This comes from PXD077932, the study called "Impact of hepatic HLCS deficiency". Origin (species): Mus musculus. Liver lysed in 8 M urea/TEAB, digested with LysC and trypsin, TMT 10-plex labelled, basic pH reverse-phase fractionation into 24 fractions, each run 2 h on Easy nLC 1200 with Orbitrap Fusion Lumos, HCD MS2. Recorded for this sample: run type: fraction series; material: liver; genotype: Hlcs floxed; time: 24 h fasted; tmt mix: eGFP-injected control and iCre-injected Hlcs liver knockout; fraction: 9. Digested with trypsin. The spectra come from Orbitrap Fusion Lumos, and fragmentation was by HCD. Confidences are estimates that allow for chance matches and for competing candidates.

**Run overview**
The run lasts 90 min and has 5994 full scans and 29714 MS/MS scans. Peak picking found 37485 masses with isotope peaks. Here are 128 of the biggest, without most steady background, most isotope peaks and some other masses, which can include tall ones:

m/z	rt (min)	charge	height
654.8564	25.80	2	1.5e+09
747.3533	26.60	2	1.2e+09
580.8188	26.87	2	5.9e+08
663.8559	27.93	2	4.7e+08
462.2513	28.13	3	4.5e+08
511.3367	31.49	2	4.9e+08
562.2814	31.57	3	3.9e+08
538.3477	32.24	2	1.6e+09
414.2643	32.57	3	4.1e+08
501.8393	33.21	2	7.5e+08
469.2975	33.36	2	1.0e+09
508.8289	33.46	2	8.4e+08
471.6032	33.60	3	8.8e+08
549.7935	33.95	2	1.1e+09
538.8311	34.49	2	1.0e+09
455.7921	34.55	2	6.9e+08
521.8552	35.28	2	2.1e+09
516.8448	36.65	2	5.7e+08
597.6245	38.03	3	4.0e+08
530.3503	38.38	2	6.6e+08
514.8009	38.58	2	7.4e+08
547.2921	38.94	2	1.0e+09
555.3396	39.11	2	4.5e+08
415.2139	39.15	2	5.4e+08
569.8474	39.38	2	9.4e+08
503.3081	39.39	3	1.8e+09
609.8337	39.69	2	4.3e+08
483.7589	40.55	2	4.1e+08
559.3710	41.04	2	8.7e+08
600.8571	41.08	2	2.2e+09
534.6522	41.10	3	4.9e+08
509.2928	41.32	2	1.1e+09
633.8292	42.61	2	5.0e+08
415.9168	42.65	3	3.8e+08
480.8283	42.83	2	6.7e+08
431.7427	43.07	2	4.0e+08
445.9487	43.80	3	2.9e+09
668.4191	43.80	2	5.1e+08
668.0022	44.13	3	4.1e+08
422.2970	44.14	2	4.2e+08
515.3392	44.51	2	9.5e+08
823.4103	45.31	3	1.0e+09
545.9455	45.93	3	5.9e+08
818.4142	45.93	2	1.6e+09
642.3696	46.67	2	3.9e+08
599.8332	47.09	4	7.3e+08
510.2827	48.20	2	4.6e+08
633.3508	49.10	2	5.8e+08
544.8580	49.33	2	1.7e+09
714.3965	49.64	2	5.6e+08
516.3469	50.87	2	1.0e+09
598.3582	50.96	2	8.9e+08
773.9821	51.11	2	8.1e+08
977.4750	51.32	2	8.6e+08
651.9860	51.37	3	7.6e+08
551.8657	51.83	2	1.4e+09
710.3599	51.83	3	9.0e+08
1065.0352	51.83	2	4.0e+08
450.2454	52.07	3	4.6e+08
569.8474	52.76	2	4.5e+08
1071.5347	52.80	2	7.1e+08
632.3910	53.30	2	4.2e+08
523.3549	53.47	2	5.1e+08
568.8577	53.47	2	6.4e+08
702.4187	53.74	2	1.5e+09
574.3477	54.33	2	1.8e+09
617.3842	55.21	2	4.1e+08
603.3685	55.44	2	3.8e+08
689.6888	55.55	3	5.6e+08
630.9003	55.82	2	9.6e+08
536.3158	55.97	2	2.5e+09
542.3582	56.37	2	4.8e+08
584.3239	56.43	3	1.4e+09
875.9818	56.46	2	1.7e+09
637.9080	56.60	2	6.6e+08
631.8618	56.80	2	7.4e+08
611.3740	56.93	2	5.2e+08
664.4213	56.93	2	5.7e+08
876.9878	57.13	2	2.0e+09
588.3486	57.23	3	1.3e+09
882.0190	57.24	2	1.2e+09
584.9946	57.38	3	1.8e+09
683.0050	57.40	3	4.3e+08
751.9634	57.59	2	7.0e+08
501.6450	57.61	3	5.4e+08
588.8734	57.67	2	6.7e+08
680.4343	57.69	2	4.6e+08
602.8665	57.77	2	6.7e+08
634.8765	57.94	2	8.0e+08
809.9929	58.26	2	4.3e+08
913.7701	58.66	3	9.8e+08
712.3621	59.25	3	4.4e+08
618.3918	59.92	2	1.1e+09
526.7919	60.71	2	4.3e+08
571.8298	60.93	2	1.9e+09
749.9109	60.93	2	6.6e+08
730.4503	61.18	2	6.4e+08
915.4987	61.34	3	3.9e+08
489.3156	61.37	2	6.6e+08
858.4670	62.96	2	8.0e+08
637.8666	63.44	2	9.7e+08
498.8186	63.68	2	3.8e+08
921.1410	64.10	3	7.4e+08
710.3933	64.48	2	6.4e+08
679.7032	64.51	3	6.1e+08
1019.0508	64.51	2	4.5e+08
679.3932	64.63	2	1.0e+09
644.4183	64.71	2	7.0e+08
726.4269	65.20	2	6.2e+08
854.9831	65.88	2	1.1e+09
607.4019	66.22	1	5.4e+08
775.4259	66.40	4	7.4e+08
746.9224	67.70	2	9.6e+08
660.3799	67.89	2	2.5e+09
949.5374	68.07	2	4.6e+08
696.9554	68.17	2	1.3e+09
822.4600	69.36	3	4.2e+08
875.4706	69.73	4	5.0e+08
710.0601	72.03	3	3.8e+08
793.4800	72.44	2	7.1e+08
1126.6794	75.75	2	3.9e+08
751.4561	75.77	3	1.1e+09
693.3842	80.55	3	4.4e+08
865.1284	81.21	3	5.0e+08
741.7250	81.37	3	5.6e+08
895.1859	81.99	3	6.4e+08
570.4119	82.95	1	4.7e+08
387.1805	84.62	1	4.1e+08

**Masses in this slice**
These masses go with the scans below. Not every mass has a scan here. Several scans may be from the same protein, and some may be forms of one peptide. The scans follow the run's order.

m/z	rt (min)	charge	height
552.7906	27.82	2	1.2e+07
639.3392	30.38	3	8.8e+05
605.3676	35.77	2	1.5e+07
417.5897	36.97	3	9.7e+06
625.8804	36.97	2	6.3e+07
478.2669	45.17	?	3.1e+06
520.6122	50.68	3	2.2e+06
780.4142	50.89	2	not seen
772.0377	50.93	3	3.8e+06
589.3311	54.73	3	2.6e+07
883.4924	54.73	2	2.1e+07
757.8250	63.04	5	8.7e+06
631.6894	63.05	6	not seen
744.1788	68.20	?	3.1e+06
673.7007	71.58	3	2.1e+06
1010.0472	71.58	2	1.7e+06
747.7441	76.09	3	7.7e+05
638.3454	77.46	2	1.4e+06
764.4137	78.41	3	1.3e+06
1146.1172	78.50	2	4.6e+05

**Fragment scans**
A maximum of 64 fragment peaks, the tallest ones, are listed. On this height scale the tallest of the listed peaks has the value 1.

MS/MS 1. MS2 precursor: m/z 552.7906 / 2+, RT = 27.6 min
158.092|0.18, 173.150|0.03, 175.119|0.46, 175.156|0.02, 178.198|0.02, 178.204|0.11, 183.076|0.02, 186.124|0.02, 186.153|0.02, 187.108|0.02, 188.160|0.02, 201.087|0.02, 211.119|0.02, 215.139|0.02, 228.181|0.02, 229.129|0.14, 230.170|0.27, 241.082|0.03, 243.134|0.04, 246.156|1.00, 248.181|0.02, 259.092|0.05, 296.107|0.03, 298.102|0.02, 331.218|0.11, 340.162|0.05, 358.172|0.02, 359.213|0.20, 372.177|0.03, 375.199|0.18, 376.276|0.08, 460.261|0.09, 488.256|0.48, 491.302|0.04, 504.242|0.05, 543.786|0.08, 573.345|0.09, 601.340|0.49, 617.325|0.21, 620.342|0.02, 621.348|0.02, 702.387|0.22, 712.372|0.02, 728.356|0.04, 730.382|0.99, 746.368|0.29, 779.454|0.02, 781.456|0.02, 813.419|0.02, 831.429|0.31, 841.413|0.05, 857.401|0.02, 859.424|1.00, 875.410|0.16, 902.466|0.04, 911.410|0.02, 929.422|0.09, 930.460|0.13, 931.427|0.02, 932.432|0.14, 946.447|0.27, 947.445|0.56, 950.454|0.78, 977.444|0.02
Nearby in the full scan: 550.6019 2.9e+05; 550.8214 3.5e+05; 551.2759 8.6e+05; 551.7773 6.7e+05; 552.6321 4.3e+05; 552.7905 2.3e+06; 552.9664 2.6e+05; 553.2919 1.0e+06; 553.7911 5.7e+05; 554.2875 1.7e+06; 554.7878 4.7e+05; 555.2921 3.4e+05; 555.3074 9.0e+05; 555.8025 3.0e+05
Suggested sequence: [TMT6plex]-EELEEAR
Estimated confidence: very high, 99%
Could also be: -
Protein: Eukaryotic translation initiation factor 4 gamma 1 (Eif4g1, Q6NZJ6)
Matched peaks:
y1-17	158.092
y1	175.119
internal EA-18	183.076
internal EA	201.087
internal EL-28	215.139
y2-17	229.129
whole tag	230.170
internal EE-18	241.082
internal EL	243.134
y2	246.156
internal EE	259.092
a1	331.218
y3-17	358.172
b1	359.213
internal ELE	372.177
y3	375.199
a2	460.261
b2	488.256
y4	504.242
parent-18^2	543.786
a3	573.345
b3	601.340
y5	617.325
a4	702.387
b4-18	712.372
y6-18	728.356
b4	730.382
y6	746.368
a5	831.429
b5-18	841.413
b5	859.424
a6	902.466
b6	930.460

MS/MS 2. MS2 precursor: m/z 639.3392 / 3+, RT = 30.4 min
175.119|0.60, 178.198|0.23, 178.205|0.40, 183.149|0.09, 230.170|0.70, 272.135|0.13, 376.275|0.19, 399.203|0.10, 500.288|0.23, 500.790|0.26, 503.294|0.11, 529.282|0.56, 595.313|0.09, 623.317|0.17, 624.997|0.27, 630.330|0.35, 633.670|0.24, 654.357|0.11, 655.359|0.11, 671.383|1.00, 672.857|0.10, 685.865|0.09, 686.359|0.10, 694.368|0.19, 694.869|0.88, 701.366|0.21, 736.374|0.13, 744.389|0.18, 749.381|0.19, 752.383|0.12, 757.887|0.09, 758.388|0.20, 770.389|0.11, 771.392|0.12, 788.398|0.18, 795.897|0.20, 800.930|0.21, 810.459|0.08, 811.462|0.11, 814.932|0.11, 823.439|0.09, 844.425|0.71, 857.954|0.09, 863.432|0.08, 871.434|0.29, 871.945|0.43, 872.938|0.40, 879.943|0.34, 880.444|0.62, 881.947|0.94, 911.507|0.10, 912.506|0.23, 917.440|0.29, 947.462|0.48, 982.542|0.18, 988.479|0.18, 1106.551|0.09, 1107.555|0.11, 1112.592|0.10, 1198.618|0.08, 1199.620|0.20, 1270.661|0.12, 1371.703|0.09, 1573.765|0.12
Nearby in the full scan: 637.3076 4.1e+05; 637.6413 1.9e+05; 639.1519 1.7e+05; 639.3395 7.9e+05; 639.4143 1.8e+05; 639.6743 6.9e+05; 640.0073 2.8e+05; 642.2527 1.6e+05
Suggested sequence: [TMT6plex]-PSDTASEATRPATLNR
Estimated confidence: very high, 99%
Could also be: -
Protein: Eukaryotic translation initiation factor 4 gamma 1 (Eif4g1, Q6NZJ6)
Matched peaks:
y1	175.119
whole tag	230.170
y2-17	272.135
y9^2	500.288
y9^2 M+1	500.790
y4	503.294
b3	529.282
b10^2	623.317
b4	630.330
parent-17^3	633.670
y6-17	654.357
y6	671.383
y13^2	694.368
b5	701.366
b13^2	757.887
b6-18	770.389
b6	788.398
y7-17	810.459
y8-17	911.507
b7	917.440
y9-17	982.542
b8	988.479
y11-17	1198.618

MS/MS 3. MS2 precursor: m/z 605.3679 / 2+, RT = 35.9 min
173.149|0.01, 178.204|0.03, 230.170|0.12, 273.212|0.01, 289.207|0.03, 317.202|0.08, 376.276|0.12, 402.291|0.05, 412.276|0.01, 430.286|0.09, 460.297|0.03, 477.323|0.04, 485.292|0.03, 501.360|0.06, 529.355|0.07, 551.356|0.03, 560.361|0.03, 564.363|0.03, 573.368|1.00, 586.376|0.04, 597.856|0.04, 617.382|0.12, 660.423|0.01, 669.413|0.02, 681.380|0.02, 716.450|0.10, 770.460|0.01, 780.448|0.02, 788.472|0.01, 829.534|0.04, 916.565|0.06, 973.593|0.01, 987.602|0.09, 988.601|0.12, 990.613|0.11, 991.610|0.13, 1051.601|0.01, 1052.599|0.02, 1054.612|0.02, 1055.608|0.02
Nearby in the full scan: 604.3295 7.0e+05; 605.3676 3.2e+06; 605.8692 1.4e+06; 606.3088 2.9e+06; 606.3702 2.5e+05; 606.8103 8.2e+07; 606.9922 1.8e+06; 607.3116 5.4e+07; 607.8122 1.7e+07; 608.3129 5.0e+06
Suggested sequence: [TMT6plex]-SIVGM[Oxidation]TK[TMT6plex]
Estimated confidence: very high, 99%
Could also be: -
Protein: Sorting nexin-2 (Snx2, Q9CWK8)
Matched peaks:
whole tag	230.170
a1	289.207
b1	317.202
y1	376.276
a2	402.291
b2-18	412.276
b2	430.286
y2-17	460.297
y2	477.323
a3	501.360
b3	529.355
y3-64	560.361
parent-64^2	573.368
b4	586.376
y4-64	617.382
b5-64	669.413
y4	681.380
y5-64	716.450
b6-64	770.460
y5	780.448
y6-64	829.534

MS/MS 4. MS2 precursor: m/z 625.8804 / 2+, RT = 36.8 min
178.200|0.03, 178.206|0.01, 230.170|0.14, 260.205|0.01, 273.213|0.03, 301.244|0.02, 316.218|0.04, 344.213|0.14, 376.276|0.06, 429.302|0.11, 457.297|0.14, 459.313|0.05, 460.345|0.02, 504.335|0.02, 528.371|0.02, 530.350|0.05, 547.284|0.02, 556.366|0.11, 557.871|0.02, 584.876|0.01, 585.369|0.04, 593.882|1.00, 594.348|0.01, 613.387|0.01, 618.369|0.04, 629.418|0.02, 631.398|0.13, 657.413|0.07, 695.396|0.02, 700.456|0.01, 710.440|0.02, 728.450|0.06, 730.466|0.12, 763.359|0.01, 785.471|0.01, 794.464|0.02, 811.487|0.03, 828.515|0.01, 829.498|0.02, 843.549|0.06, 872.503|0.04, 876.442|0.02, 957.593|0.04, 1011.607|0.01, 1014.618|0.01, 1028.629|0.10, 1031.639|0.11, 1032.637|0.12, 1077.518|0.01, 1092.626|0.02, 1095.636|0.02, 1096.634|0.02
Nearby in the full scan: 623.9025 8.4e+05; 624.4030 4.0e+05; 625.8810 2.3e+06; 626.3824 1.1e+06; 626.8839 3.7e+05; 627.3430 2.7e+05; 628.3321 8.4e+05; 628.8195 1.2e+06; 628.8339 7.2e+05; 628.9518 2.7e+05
Suggested sequence: [TMT6plex]-NIVTAM[Oxidation]K[TMT6plex]
Estimated confidence: very high, 99%
Could also be: -
Protein: Flavin reductase (NADPH) (Blvrb, Q923D2)
Matched peaks:
whole tag	230.170
a1	316.218
b1	344.213
y1	376.276
a2	429.302
b2	457.297
y2-64	459.313
a3	528.371
y3-64	530.350
b3	556.366
parent-64^2	593.882
y3	594.348
a4	629.418
y4-64	631.398
b4	657.413
y4	695.396
a5	700.456
b5-18	710.440
b5	728.450
y5-64	730.466
y5	794.464
b6-64	811.487
y6-64	843.549

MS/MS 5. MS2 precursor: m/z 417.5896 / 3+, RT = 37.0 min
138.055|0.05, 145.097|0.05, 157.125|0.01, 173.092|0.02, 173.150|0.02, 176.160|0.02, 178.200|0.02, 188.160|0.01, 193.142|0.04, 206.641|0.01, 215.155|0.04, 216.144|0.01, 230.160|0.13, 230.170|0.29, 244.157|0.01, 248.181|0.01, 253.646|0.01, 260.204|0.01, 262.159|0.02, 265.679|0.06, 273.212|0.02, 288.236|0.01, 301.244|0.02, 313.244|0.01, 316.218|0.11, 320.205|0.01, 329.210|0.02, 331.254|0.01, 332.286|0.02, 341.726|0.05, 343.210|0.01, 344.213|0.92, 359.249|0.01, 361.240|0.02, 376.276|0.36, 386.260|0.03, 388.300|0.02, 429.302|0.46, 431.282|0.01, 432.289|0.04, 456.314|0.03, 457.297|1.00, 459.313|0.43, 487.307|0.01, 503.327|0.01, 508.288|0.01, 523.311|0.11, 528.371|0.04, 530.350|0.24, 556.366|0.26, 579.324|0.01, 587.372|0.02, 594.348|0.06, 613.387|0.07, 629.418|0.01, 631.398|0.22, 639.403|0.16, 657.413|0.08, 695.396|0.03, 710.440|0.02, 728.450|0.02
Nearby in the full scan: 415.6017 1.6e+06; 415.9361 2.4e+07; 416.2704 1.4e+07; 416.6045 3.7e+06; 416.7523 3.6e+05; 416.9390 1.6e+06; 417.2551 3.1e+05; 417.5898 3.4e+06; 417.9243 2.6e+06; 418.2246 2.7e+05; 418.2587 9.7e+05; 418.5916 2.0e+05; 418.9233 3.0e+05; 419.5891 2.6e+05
Same neutral mass as scan 4, in a different charge state and at about the same time. The peaks in common include scan 4's b1, b2, b3, b4, b5, y1, y3 and y4.
Suggested sequence: [TMT6plex]-NIVTAM[Oxidation]K[TMT6plex]
Estimated confidence: very high, 99%
Could also be: -
Protein: Flavin reductase (NADPH) (Blvrb, Q923D2)
Matched peaks:
internal TA-28	145.097
internal TA	173.092
y2-64^2	230.160
whole tag	230.170
y2-17^2	253.646
y2^2	262.159
a1	316.218
b1	344.213
y1-17	359.249
y1	376.276
a2	429.302
b2	457.297
y2-64	459.313
y2	523.311
a3	528.371
y3-64	530.350
b3	556.366
y3	594.348
a4	629.418
y4-64	631.398
b4-18	639.403
b4	657.413
y4	695.396
b5-18	710.440
b5	728.450

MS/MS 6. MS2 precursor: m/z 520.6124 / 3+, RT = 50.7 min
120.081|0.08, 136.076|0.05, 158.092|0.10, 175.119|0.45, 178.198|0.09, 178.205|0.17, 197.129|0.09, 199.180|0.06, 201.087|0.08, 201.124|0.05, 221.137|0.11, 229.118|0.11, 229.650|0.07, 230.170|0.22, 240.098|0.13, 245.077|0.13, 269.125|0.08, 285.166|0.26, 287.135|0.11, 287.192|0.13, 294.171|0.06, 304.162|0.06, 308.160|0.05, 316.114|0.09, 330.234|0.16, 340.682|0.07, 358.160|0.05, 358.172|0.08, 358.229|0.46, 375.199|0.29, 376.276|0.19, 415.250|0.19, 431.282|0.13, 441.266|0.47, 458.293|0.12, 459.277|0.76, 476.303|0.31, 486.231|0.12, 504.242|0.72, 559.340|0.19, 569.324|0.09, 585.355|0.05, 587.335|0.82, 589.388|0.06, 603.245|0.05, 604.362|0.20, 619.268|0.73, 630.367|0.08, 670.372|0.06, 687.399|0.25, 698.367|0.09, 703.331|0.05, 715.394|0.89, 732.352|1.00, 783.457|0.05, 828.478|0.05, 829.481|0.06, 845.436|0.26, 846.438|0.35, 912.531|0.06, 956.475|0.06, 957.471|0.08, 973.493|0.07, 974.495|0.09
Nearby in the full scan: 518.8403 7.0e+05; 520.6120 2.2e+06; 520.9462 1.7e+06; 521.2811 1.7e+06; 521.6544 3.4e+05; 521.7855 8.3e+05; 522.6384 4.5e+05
Suggested sequence: [TMT6plex]-GATQQILDEAER
Estimated confidence: very high, 99%
Could also be: -
Protein: T-complex protein 1 subunit beta (Cct2, P80314)
Matched peaks:
y1-17	158.092
y1	175.119
internal EA	201.087
internal LD-28	201.124
internal LD	229.118
whole tag	230.170
internal DE	245.077
y2-17	287.135
b1	287.192
y2	304.162
internal DEA	316.114
a2	330.234
internal LDE	358.160
y3-17	358.172
b2	358.229
y3	375.199
a3	431.282
b3-18	441.266
b3	459.277
y4-18	486.231
y4	504.242
a4	559.340
b4-18	569.324
b4	587.335
y5	619.268
a5	687.399
b5-17	698.367
b5	715.394
y6	732.352
b6	828.478
y7	845.436
y8-17	956.475
y8	973.493

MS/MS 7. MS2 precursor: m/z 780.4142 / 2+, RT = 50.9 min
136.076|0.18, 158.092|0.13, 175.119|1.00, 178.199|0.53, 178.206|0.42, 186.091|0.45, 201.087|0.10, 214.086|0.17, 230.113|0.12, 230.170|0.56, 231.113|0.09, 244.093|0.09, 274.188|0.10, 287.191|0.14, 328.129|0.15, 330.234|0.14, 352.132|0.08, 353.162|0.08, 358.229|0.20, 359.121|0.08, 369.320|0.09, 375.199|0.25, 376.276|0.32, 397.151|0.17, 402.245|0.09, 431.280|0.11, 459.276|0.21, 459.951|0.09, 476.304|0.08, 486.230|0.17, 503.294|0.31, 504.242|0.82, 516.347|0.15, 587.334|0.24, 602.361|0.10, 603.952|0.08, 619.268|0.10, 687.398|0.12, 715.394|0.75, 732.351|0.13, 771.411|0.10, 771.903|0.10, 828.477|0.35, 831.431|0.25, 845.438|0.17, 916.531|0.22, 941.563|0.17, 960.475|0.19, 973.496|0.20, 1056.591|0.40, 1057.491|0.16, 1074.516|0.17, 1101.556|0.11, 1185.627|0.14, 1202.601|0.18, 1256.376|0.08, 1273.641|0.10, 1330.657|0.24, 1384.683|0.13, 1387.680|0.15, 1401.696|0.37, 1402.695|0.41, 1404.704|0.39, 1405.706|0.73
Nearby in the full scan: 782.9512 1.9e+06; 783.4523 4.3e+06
Same neutral mass as scan 6, in a different charge state and at about the same time. Recurring here: scan 6's b6, y1, y3, y4, y5, y6, y7 and y8.
Suggested sequence: [TMT6plex]-GATQQILDEAER
Estimated confidence: very high, 99%
Could also be: -
Protein: T-complex protein 1 subunit beta (Cct2, P80314)
Matched peaks:
y1-17	158.092
y1	175.119
internal EA	201.087
internal TQ	230.113
whole tag	230.170
b1	287.191
a2	330.234
b2	358.229
y3	375.199
a3	431.280
b3	459.276
y4-18	486.230
y4	504.242
b4	587.334
y5	619.268
a5	687.398
b5	715.394
y6	732.351
parent-18^2	771.411
parent-17^2	771.903
b6	828.477
y7	845.438
b7	941.563
y8	973.496
b8	1056.591
y9	1101.556
b9	1185.627
y10	1202.601
y11	1273.641

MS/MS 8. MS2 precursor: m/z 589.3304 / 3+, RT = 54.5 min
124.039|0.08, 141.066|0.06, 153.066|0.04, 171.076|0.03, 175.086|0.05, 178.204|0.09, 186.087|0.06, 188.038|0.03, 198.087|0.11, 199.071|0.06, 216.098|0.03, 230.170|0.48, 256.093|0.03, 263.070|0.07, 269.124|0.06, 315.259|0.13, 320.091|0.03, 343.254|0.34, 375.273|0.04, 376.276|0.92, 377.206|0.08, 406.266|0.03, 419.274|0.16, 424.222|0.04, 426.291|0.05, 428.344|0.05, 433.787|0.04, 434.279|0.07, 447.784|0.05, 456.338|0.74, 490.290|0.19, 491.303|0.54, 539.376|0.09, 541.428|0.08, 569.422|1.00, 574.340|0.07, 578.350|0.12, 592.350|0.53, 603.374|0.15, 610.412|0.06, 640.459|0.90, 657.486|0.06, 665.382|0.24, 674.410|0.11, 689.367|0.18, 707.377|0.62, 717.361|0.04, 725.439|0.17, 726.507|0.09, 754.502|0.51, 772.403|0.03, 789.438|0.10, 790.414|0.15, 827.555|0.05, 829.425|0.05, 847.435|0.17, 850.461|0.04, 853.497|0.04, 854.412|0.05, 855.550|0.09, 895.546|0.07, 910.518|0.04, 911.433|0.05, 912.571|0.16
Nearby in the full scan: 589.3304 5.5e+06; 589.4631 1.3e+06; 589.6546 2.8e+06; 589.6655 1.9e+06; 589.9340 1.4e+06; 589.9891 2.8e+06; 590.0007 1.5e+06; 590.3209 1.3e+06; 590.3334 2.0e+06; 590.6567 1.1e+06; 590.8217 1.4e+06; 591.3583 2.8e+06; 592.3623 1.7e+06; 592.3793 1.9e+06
Suggested sequence: [TMT6plex]-ILIANTGM[Oxidation]DTDK[TMT6plex]
Estimated confidence: very high, 99%
Could also be: -
Protein: T-complex protein 1 subunit beta (Cct2, P80314)
Matched peaks:
internal AN	186.087
internal NT-18	198.087
internal NT	216.098
whole tag	230.170
internal M[Oxidation]D	263.070
a1	315.259
internal GM[Oxidation]D	320.091
b1	343.254
y1	376.276
a2	428.344
b2	456.338
y2	491.303
a3	541.428
b3	569.422
y3-18	574.340
y3	592.350
b4	640.459
y4-18	689.367
y4	707.377
a5	726.507
b5	754.502
y5-64	790.414
a6	827.555
y6-64	847.435
y5	854.412
b6	855.550
b7-17	895.546
y6	911.433
b7	912.571

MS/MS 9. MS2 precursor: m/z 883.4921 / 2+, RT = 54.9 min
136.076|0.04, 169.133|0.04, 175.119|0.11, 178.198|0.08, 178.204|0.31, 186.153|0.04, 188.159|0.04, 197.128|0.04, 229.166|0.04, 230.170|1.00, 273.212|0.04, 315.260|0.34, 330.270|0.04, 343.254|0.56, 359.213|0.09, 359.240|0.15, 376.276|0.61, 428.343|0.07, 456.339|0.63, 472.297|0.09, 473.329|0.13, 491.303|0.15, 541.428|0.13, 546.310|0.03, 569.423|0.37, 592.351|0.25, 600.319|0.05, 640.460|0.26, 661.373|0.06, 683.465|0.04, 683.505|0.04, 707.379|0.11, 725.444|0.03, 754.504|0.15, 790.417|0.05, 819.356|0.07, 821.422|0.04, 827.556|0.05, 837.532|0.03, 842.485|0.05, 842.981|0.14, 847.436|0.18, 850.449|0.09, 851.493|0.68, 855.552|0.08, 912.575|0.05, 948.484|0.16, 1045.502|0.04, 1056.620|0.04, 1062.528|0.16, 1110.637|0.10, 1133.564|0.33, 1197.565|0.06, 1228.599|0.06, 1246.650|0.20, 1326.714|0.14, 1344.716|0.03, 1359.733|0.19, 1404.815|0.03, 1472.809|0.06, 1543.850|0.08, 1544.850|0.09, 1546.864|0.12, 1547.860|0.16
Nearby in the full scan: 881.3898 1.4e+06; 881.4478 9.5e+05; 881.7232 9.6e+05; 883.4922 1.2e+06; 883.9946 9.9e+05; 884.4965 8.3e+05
Same neutral mass as scan 8, at another charge and at about the same time. Shared peaks include scan 8's b4, b5, b6, b7, y1, y2, y3 and y4.
Suggested sequence: [TMT6plex]-ILIANTGM[Oxidation]DTDK[TMT6plex]
Estimated confidence: very high, 99%
Could also be: -
Protein: T-complex protein 1 subunit beta (Cct2, P80314)
Matched peaks:
whole tag	230.170
a1	315.260
b1	343.254
y1	376.276
a2	428.343
b2	456.339
y2	491.303
a3	541.428
b3	569.423
y3	592.351
b4	640.460
y4	707.379
b5	754.504
y5-64	790.417
a6	827.556
b6-18	837.532
y6-64	847.436
parent-64^2	851.493
b6	855.552
b7	912.575
y7-64	948.484
y8-64	1062.528
b9-64	1110.637
y9-64	1133.564
y9	1197.565
y10-64	1246.650
b11-64	1326.714
y11-64	1359.733

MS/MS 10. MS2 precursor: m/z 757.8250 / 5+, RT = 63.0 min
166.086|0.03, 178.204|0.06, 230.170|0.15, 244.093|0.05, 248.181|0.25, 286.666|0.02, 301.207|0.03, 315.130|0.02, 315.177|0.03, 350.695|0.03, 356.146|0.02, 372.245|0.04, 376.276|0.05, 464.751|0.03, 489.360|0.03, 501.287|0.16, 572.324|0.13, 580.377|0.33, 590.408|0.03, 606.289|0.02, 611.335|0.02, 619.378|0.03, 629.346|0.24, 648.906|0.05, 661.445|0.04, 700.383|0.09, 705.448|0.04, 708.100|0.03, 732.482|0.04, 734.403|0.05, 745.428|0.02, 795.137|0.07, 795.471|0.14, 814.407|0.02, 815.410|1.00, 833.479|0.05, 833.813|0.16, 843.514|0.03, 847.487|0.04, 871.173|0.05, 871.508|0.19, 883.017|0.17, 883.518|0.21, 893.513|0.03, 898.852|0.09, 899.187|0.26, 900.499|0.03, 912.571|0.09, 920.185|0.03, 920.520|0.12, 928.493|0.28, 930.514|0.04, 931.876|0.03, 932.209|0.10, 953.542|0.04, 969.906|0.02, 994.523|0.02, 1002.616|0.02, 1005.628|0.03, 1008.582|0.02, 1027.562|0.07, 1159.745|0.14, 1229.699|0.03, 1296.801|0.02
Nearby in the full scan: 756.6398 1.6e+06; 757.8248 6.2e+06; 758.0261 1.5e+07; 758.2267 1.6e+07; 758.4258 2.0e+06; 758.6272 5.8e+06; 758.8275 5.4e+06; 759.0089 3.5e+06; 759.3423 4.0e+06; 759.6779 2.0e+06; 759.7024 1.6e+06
Suggested sequence: [TMT6plex]-AAEAGADLVM[Oxidation]LDNFK[TMT6plex]PEELHPTAATLK[TMT6plex]AR isolated at M+2
Estimated confidence: moderate, 80%
Could also be: -
Protein: Nicotinate-nucleotide pyrophosphorylase [carboxylating] (Qprt, Q91X91), if the peptide is right
Matched peaks:
whole tag	230.170
internal GAD	244.093
b1	301.207
internal AGAD	315.130
internal PEE	356.146
b2	372.245
b3	501.287
b4	572.324
internal PEELH	606.289
b5-18	611.335
internal NFK[TMT6plex]	619.378
b5	629.346
b6	700.383
internal DNFK[TMT6plex]	734.403
b7	815.410
y13^2	833.479
a8	900.499
b8	928.493
b9	1027.562

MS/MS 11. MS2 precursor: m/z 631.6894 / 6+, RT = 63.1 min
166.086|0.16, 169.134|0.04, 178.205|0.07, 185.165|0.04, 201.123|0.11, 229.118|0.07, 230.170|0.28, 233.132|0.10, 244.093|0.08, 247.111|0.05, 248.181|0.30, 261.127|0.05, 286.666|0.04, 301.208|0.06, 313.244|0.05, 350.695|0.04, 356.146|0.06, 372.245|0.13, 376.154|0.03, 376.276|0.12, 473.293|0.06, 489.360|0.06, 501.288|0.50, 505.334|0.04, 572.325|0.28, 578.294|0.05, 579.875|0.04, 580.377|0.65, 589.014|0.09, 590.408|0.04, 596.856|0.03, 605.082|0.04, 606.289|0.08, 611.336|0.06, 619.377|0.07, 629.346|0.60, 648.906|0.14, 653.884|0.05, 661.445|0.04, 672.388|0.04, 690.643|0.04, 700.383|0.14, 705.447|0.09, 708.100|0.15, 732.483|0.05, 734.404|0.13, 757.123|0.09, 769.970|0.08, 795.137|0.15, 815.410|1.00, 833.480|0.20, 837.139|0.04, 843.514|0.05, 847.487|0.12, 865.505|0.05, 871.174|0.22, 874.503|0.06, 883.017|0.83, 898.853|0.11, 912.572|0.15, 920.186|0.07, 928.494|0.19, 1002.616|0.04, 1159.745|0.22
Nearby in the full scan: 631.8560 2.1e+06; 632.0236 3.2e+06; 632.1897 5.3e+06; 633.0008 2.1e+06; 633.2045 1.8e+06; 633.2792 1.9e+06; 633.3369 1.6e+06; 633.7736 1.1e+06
Suggested sequence: [TMT6plex]-AAEAGADLVM[Oxidation]LDNFK[TMT6plex]PEELHPTAATLK[TMT6plex]AR isolated at M+2
Estimated confidence: moderate, 80%
Could also be: -
Protein: Nicotinate-nucleotide pyrophosphorylase [carboxylating] (Qprt, Q91X91), if the peptide is right
Matched peaks:
whole tag	230.170
internal GAD	244.093
b1	301.208
internal PEE	356.146
b2	372.245
internal M[Oxidation]LD	376.154
a3	473.293
b3	501.288
b4	572.325
internal PEELH	606.289
b5-18	611.336
internal NFK[TMT6plex]	619.377
b5	629.346
a6	672.388
b6	700.383
internal DNFK[TMT6plex]	734.404
b7	815.410
y13^2	833.480
b8	928.494

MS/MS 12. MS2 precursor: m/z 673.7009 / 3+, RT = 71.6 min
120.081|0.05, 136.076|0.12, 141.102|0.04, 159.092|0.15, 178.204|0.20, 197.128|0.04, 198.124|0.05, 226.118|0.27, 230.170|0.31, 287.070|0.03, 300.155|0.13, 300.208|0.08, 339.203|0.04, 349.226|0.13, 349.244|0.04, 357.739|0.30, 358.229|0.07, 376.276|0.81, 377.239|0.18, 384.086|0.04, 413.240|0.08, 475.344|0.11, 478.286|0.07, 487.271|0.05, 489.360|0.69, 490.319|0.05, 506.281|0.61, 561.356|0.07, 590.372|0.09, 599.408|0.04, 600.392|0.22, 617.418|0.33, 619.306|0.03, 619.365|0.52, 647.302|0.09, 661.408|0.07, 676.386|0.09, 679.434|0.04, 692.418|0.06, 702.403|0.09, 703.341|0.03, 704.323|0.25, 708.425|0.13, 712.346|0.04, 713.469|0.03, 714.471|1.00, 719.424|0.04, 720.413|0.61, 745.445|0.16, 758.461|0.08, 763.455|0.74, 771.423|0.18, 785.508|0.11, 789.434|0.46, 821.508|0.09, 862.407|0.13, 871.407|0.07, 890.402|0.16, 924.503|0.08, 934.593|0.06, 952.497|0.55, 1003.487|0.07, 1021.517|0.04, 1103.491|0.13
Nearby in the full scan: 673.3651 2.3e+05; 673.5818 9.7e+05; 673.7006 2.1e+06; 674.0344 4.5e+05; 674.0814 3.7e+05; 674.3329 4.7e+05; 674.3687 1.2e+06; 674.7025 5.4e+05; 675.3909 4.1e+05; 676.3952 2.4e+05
Suggested sequence: [TMT6plex]-FELTC[Trioxidation]YSLAPQIK[TMT6plex]
Estimated confidence: high, 90%
Could also be: -
Protein: Argininosuccinate synthase (Ass1, P16460)
Matched peaks:
Imm-F	120.081
Imm-Y	136.076
internal PQ-28	198.124
internal PQ	226.118
whole tag	230.170
internal PQI	339.203
y4-17^2	349.226
a1	349.244
y4^2	357.739
y1	376.276
b1	377.239
a2	478.286
y2	489.360
b2	506.281
y3-18	599.408
y3-17	600.392
y3	617.418
b3	619.365
a4	692.418
b4-18	702.403
y4	714.471
b4	720.413
y5	785.508
b5	871.407
b7-18	1103.491

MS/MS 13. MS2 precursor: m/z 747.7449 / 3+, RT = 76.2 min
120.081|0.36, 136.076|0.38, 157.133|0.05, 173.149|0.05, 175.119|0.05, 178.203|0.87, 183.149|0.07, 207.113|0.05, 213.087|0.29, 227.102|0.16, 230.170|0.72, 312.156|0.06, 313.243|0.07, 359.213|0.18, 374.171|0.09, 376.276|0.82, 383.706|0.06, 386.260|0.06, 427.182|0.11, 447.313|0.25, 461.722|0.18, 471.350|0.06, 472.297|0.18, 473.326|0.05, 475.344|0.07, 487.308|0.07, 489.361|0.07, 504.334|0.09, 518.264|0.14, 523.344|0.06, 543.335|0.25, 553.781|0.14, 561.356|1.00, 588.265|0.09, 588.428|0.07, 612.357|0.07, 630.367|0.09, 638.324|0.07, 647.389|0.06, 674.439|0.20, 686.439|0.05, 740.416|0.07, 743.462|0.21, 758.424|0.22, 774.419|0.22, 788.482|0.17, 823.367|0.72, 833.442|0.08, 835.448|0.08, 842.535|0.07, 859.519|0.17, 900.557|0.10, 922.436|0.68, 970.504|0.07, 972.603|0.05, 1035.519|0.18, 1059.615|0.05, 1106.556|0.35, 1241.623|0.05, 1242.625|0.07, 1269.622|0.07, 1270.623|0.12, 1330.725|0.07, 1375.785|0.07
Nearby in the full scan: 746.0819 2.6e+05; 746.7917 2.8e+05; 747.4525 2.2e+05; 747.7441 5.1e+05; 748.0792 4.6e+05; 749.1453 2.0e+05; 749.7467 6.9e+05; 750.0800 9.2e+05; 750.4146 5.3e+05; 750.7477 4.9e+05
Suggested sequence: [TMT6plex]-EQ[Deamidated]GYDVIAYLANIGQK[TMT6plex]
Estimated confidence: high, 95%
Could also be: -
Protein: Argininosuccinate synthase (Ass1, P16460)
Matched peaks:
Imm-Y	136.076
whole tag	230.170
b1	359.213
y1	376.276
y2-17	487.308
y2	504.334
y3	561.356
y4	674.439
y5	788.482
b5	823.367
y6	859.519
b6	922.436
y7	972.603
b7	1035.519
b8	1106.556
a9	1241.623
a9 M+1	1242.625
b9	1269.622

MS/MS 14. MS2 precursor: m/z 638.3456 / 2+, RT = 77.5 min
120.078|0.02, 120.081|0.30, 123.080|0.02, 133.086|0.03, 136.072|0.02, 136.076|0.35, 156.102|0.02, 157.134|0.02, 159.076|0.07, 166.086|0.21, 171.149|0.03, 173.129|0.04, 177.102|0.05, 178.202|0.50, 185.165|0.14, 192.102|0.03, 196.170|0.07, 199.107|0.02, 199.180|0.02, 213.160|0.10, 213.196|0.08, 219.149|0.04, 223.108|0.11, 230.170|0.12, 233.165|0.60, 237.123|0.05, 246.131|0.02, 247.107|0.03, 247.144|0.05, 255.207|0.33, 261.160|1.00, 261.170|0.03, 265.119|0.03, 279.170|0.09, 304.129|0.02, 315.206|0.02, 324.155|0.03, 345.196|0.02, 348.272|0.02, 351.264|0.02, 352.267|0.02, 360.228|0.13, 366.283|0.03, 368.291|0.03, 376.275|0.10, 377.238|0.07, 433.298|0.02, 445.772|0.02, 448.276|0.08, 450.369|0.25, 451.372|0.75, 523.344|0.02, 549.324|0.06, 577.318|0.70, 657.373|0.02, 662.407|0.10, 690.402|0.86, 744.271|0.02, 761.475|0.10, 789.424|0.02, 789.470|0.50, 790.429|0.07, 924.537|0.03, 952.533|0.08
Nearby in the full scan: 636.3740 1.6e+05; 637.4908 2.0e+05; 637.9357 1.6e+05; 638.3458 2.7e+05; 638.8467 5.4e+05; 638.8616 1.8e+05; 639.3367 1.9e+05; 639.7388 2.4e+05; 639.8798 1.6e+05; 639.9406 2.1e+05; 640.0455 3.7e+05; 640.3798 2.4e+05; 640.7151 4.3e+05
Suggested sequence: [TMT6plex]-FAELVYTGF
Estimated confidence: very high, 99%
Could also be: -
Protein: Argininosuccinate synthase (Ass1, P16460)
Matched peaks:
Imm-F	120.081
Imm-Y	136.076
y1	166.086
y2	223.108
whole tag	230.170
y3	324.155
b1	377.238
b2	448.276
a3	549.324
b3	577.318
a4	662.407
b4	690.402
a5	761.475
b5	789.470
a6	924.537
b6	952.533

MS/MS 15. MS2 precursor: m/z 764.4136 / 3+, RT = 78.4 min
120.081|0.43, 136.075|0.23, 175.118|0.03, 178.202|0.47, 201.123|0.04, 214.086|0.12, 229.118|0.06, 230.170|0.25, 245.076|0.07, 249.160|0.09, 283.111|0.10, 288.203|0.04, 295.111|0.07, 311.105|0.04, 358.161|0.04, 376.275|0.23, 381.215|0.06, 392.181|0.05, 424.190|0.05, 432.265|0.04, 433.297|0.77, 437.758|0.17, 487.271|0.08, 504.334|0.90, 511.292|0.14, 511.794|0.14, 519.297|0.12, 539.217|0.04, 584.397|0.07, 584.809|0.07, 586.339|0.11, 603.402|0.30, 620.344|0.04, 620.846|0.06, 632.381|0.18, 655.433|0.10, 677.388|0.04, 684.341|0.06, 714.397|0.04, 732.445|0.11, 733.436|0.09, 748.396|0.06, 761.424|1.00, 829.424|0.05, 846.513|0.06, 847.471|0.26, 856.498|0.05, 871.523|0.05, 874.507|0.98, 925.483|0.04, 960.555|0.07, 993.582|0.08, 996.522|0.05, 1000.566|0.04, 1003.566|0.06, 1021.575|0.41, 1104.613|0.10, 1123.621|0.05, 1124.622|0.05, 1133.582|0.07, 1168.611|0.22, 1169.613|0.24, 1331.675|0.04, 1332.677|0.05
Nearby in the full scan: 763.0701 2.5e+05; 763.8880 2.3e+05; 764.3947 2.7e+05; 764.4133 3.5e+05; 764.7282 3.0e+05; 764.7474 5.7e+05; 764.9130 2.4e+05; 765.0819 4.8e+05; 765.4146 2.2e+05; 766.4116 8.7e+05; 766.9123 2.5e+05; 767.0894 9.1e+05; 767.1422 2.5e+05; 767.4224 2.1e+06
Suggested sequence: [TMT6plex]-TTSLELFM[Oxidation]YLN[Deamidated]EVAGK[TMT6plex]
Estimated confidence: very high, 98%
Could also be: -
Protein: Argininosuccinate synthase (Ass1, P16460)
Matched peaks:
Imm-F	120.081
Imm-Y	136.075
internal SL	201.123
internal LN[Deamidated]	229.118
whole tag	230.170
internal N[Deamidated]E	245.076
internal M[Oxidation]Y-28	283.111
internal FM[Oxidation]	295.111
internal M[Oxidation]Y	311.105
internal LN[Deamidated]E	358.161
y1	376.275
internal YLN[Deamidated]	392.181
internal M[Oxidation]YL	424.190
b2	432.265
y2	433.297
y3	504.334
b3	519.297
internal M[Oxidation]YLN[Deamidated]	539.217
y4	603.402
b4	632.381
y5	732.445
b5	761.424
a6	846.513
y6	847.471
b6-18	856.498
b6	874.507
y7	960.555
a7	993.582
b7-18	1003.566
b7	1021.575
b8-64	1104.613
y8	1123.621
y8 M+1	1124.622
b8	1168.611
b8 M+1	1169.613
b9	1331.675
b9 M+1	1332.677

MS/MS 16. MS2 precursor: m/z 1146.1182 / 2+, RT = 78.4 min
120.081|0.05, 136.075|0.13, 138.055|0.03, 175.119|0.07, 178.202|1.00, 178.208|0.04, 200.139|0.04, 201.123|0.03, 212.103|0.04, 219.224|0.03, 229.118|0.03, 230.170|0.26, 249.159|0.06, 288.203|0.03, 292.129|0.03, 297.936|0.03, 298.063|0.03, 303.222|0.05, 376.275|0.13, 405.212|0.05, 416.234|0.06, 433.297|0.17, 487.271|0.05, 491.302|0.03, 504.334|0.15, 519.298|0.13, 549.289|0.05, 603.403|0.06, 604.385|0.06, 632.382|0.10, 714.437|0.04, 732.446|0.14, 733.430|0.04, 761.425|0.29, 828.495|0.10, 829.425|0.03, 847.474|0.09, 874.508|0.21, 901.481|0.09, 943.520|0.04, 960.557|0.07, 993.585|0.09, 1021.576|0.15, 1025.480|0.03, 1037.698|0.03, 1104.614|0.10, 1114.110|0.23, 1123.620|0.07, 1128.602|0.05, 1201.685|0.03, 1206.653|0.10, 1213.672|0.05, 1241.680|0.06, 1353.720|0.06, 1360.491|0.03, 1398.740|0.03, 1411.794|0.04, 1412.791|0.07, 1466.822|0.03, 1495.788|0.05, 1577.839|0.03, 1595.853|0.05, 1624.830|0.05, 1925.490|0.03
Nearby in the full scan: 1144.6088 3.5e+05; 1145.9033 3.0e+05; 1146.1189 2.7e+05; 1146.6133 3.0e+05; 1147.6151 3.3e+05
Same neutral mass as scan 15, in a different charge state and at about the same time. Shared peaks include scan 15's y1, y2, y3, y4, y5, y6, y7 and y8.
Suggested sequence: [TMT6plex]-TTSLELFM[Oxidation]YLN[Deamidated]EVAGK[TMT6plex]
Estimated confidence: very high, 99%
Could also be: -
Protein: Argininosuccinate synthase (Ass1, P16460)
Matched peaks:
Imm-F	120.081
Imm-Y	136.075
whole tag	230.170
a1	303.222
y1	376.275
y2	433.297
a3	491.302
y3	504.334
b3	519.298
y4	603.403
a4	604.385
b4	632.382
y5-18	714.437
y5	732.446
a5	733.430
b5	761.425
y6	847.474
b6	874.508
y7	960.557
a7	993.585
b7	1021.576
b8-64	1104.614
parent-64^2	1114.110
y8	1123.620
y9-64	1206.653
y10-64	1353.720
b11-64	1495.788
y12-64	1595.853
b12-64	1624.830

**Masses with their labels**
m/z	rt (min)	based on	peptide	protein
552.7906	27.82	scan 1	[TMT6plex]-EELEEAR	Eif4g1
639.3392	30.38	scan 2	[TMT6plex]-PSDTASEATRPATLNR	Eif4g1
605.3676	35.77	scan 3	[TMT6plex]-SIVGM[Oxidation]TK[TMT6plex]	Snx2
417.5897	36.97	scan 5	[TMT6plex]-NIVTAM[Oxidation]K[TMT6plex]	Blvrb
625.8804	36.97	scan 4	[TMT6plex]-NIVTAM[Oxidation]K[TMT6plex]	Blvrb
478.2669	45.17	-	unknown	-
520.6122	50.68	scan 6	[TMT6plex]-GATQQILDEAER	Cct2
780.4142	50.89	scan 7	[TMT6plex]-GATQQILDEAER	Cct2
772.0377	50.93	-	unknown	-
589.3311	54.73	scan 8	[TMT6plex]-ILIANTGM[Oxidation]DTDK[TMT6plex]	Cct2
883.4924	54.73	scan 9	[TMT6plex]-ILIANTGM[Oxidation]DTDK[TMT6plex]	Cct2
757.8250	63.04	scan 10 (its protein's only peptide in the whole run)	[TMT6plex]-AAEAGADLVM[Oxidation]LDNFK[TMT6plex]PEELHPTAATLK[TMT6plex]AR isolated at M+2 (uncertain)	Qprt, if the peptide is right (rests on one peptide)
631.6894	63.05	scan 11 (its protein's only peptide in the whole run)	[TMT6plex]-AAEAGADLVM[Oxidation]LDNFK[TMT6plex]PEELHPTAATLK[TMT6plex]AR isolated at M+2 (uncertain)	Qprt, if the peptide is right (rests on one peptide)
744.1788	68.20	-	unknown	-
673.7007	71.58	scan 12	[TMT6plex]-FELTC[Trioxidation]YSLAPQIK[TMT6plex]	Ass1
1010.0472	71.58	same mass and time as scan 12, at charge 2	[TMT6plex]-FELTC[Trioxidation]YSLAPQIK[TMT6plex]	Ass1
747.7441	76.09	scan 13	[TMT6plex]-EQ[Deamidated]GYDVIAYLANIGQK[TMT6plex]	Ass1
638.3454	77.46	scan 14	[TMT6plex]-FAELVYTGF	Ass1
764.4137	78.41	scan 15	[TMT6plex]-TTSLELFM[Oxidation]YLN[Deamidated]EVAGK[TMT6plex]	Ass1
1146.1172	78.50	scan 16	[TMT6plex]-TTSLELFM[Oxidation]YLN[Deamidated]EVAGK[TMT6plex]	Ass1

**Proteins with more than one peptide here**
- Scans 1 and 2: 2 peptides of Eukaryotic translation initiation factor 4 gamma 1 (Eif4g1, Q6NZJ6). These scans cover residues 886-892 and 1109-1124 of its 1600 residues.
- Scans 6, 7, 8 and 9: 2 peptides of T-complex protein 1 subunit beta (Cct2, P80314). These scans cover residues 237-248 and 377-388 of its 535 residues.
- Scans 12, 13, 14, 15 and 16: 4 peptides of Argininosuccinate synthase (Ass1, P16460). These scans cover residues 26-41, 128-140, 245-260 and 317-325 of its 412 residues.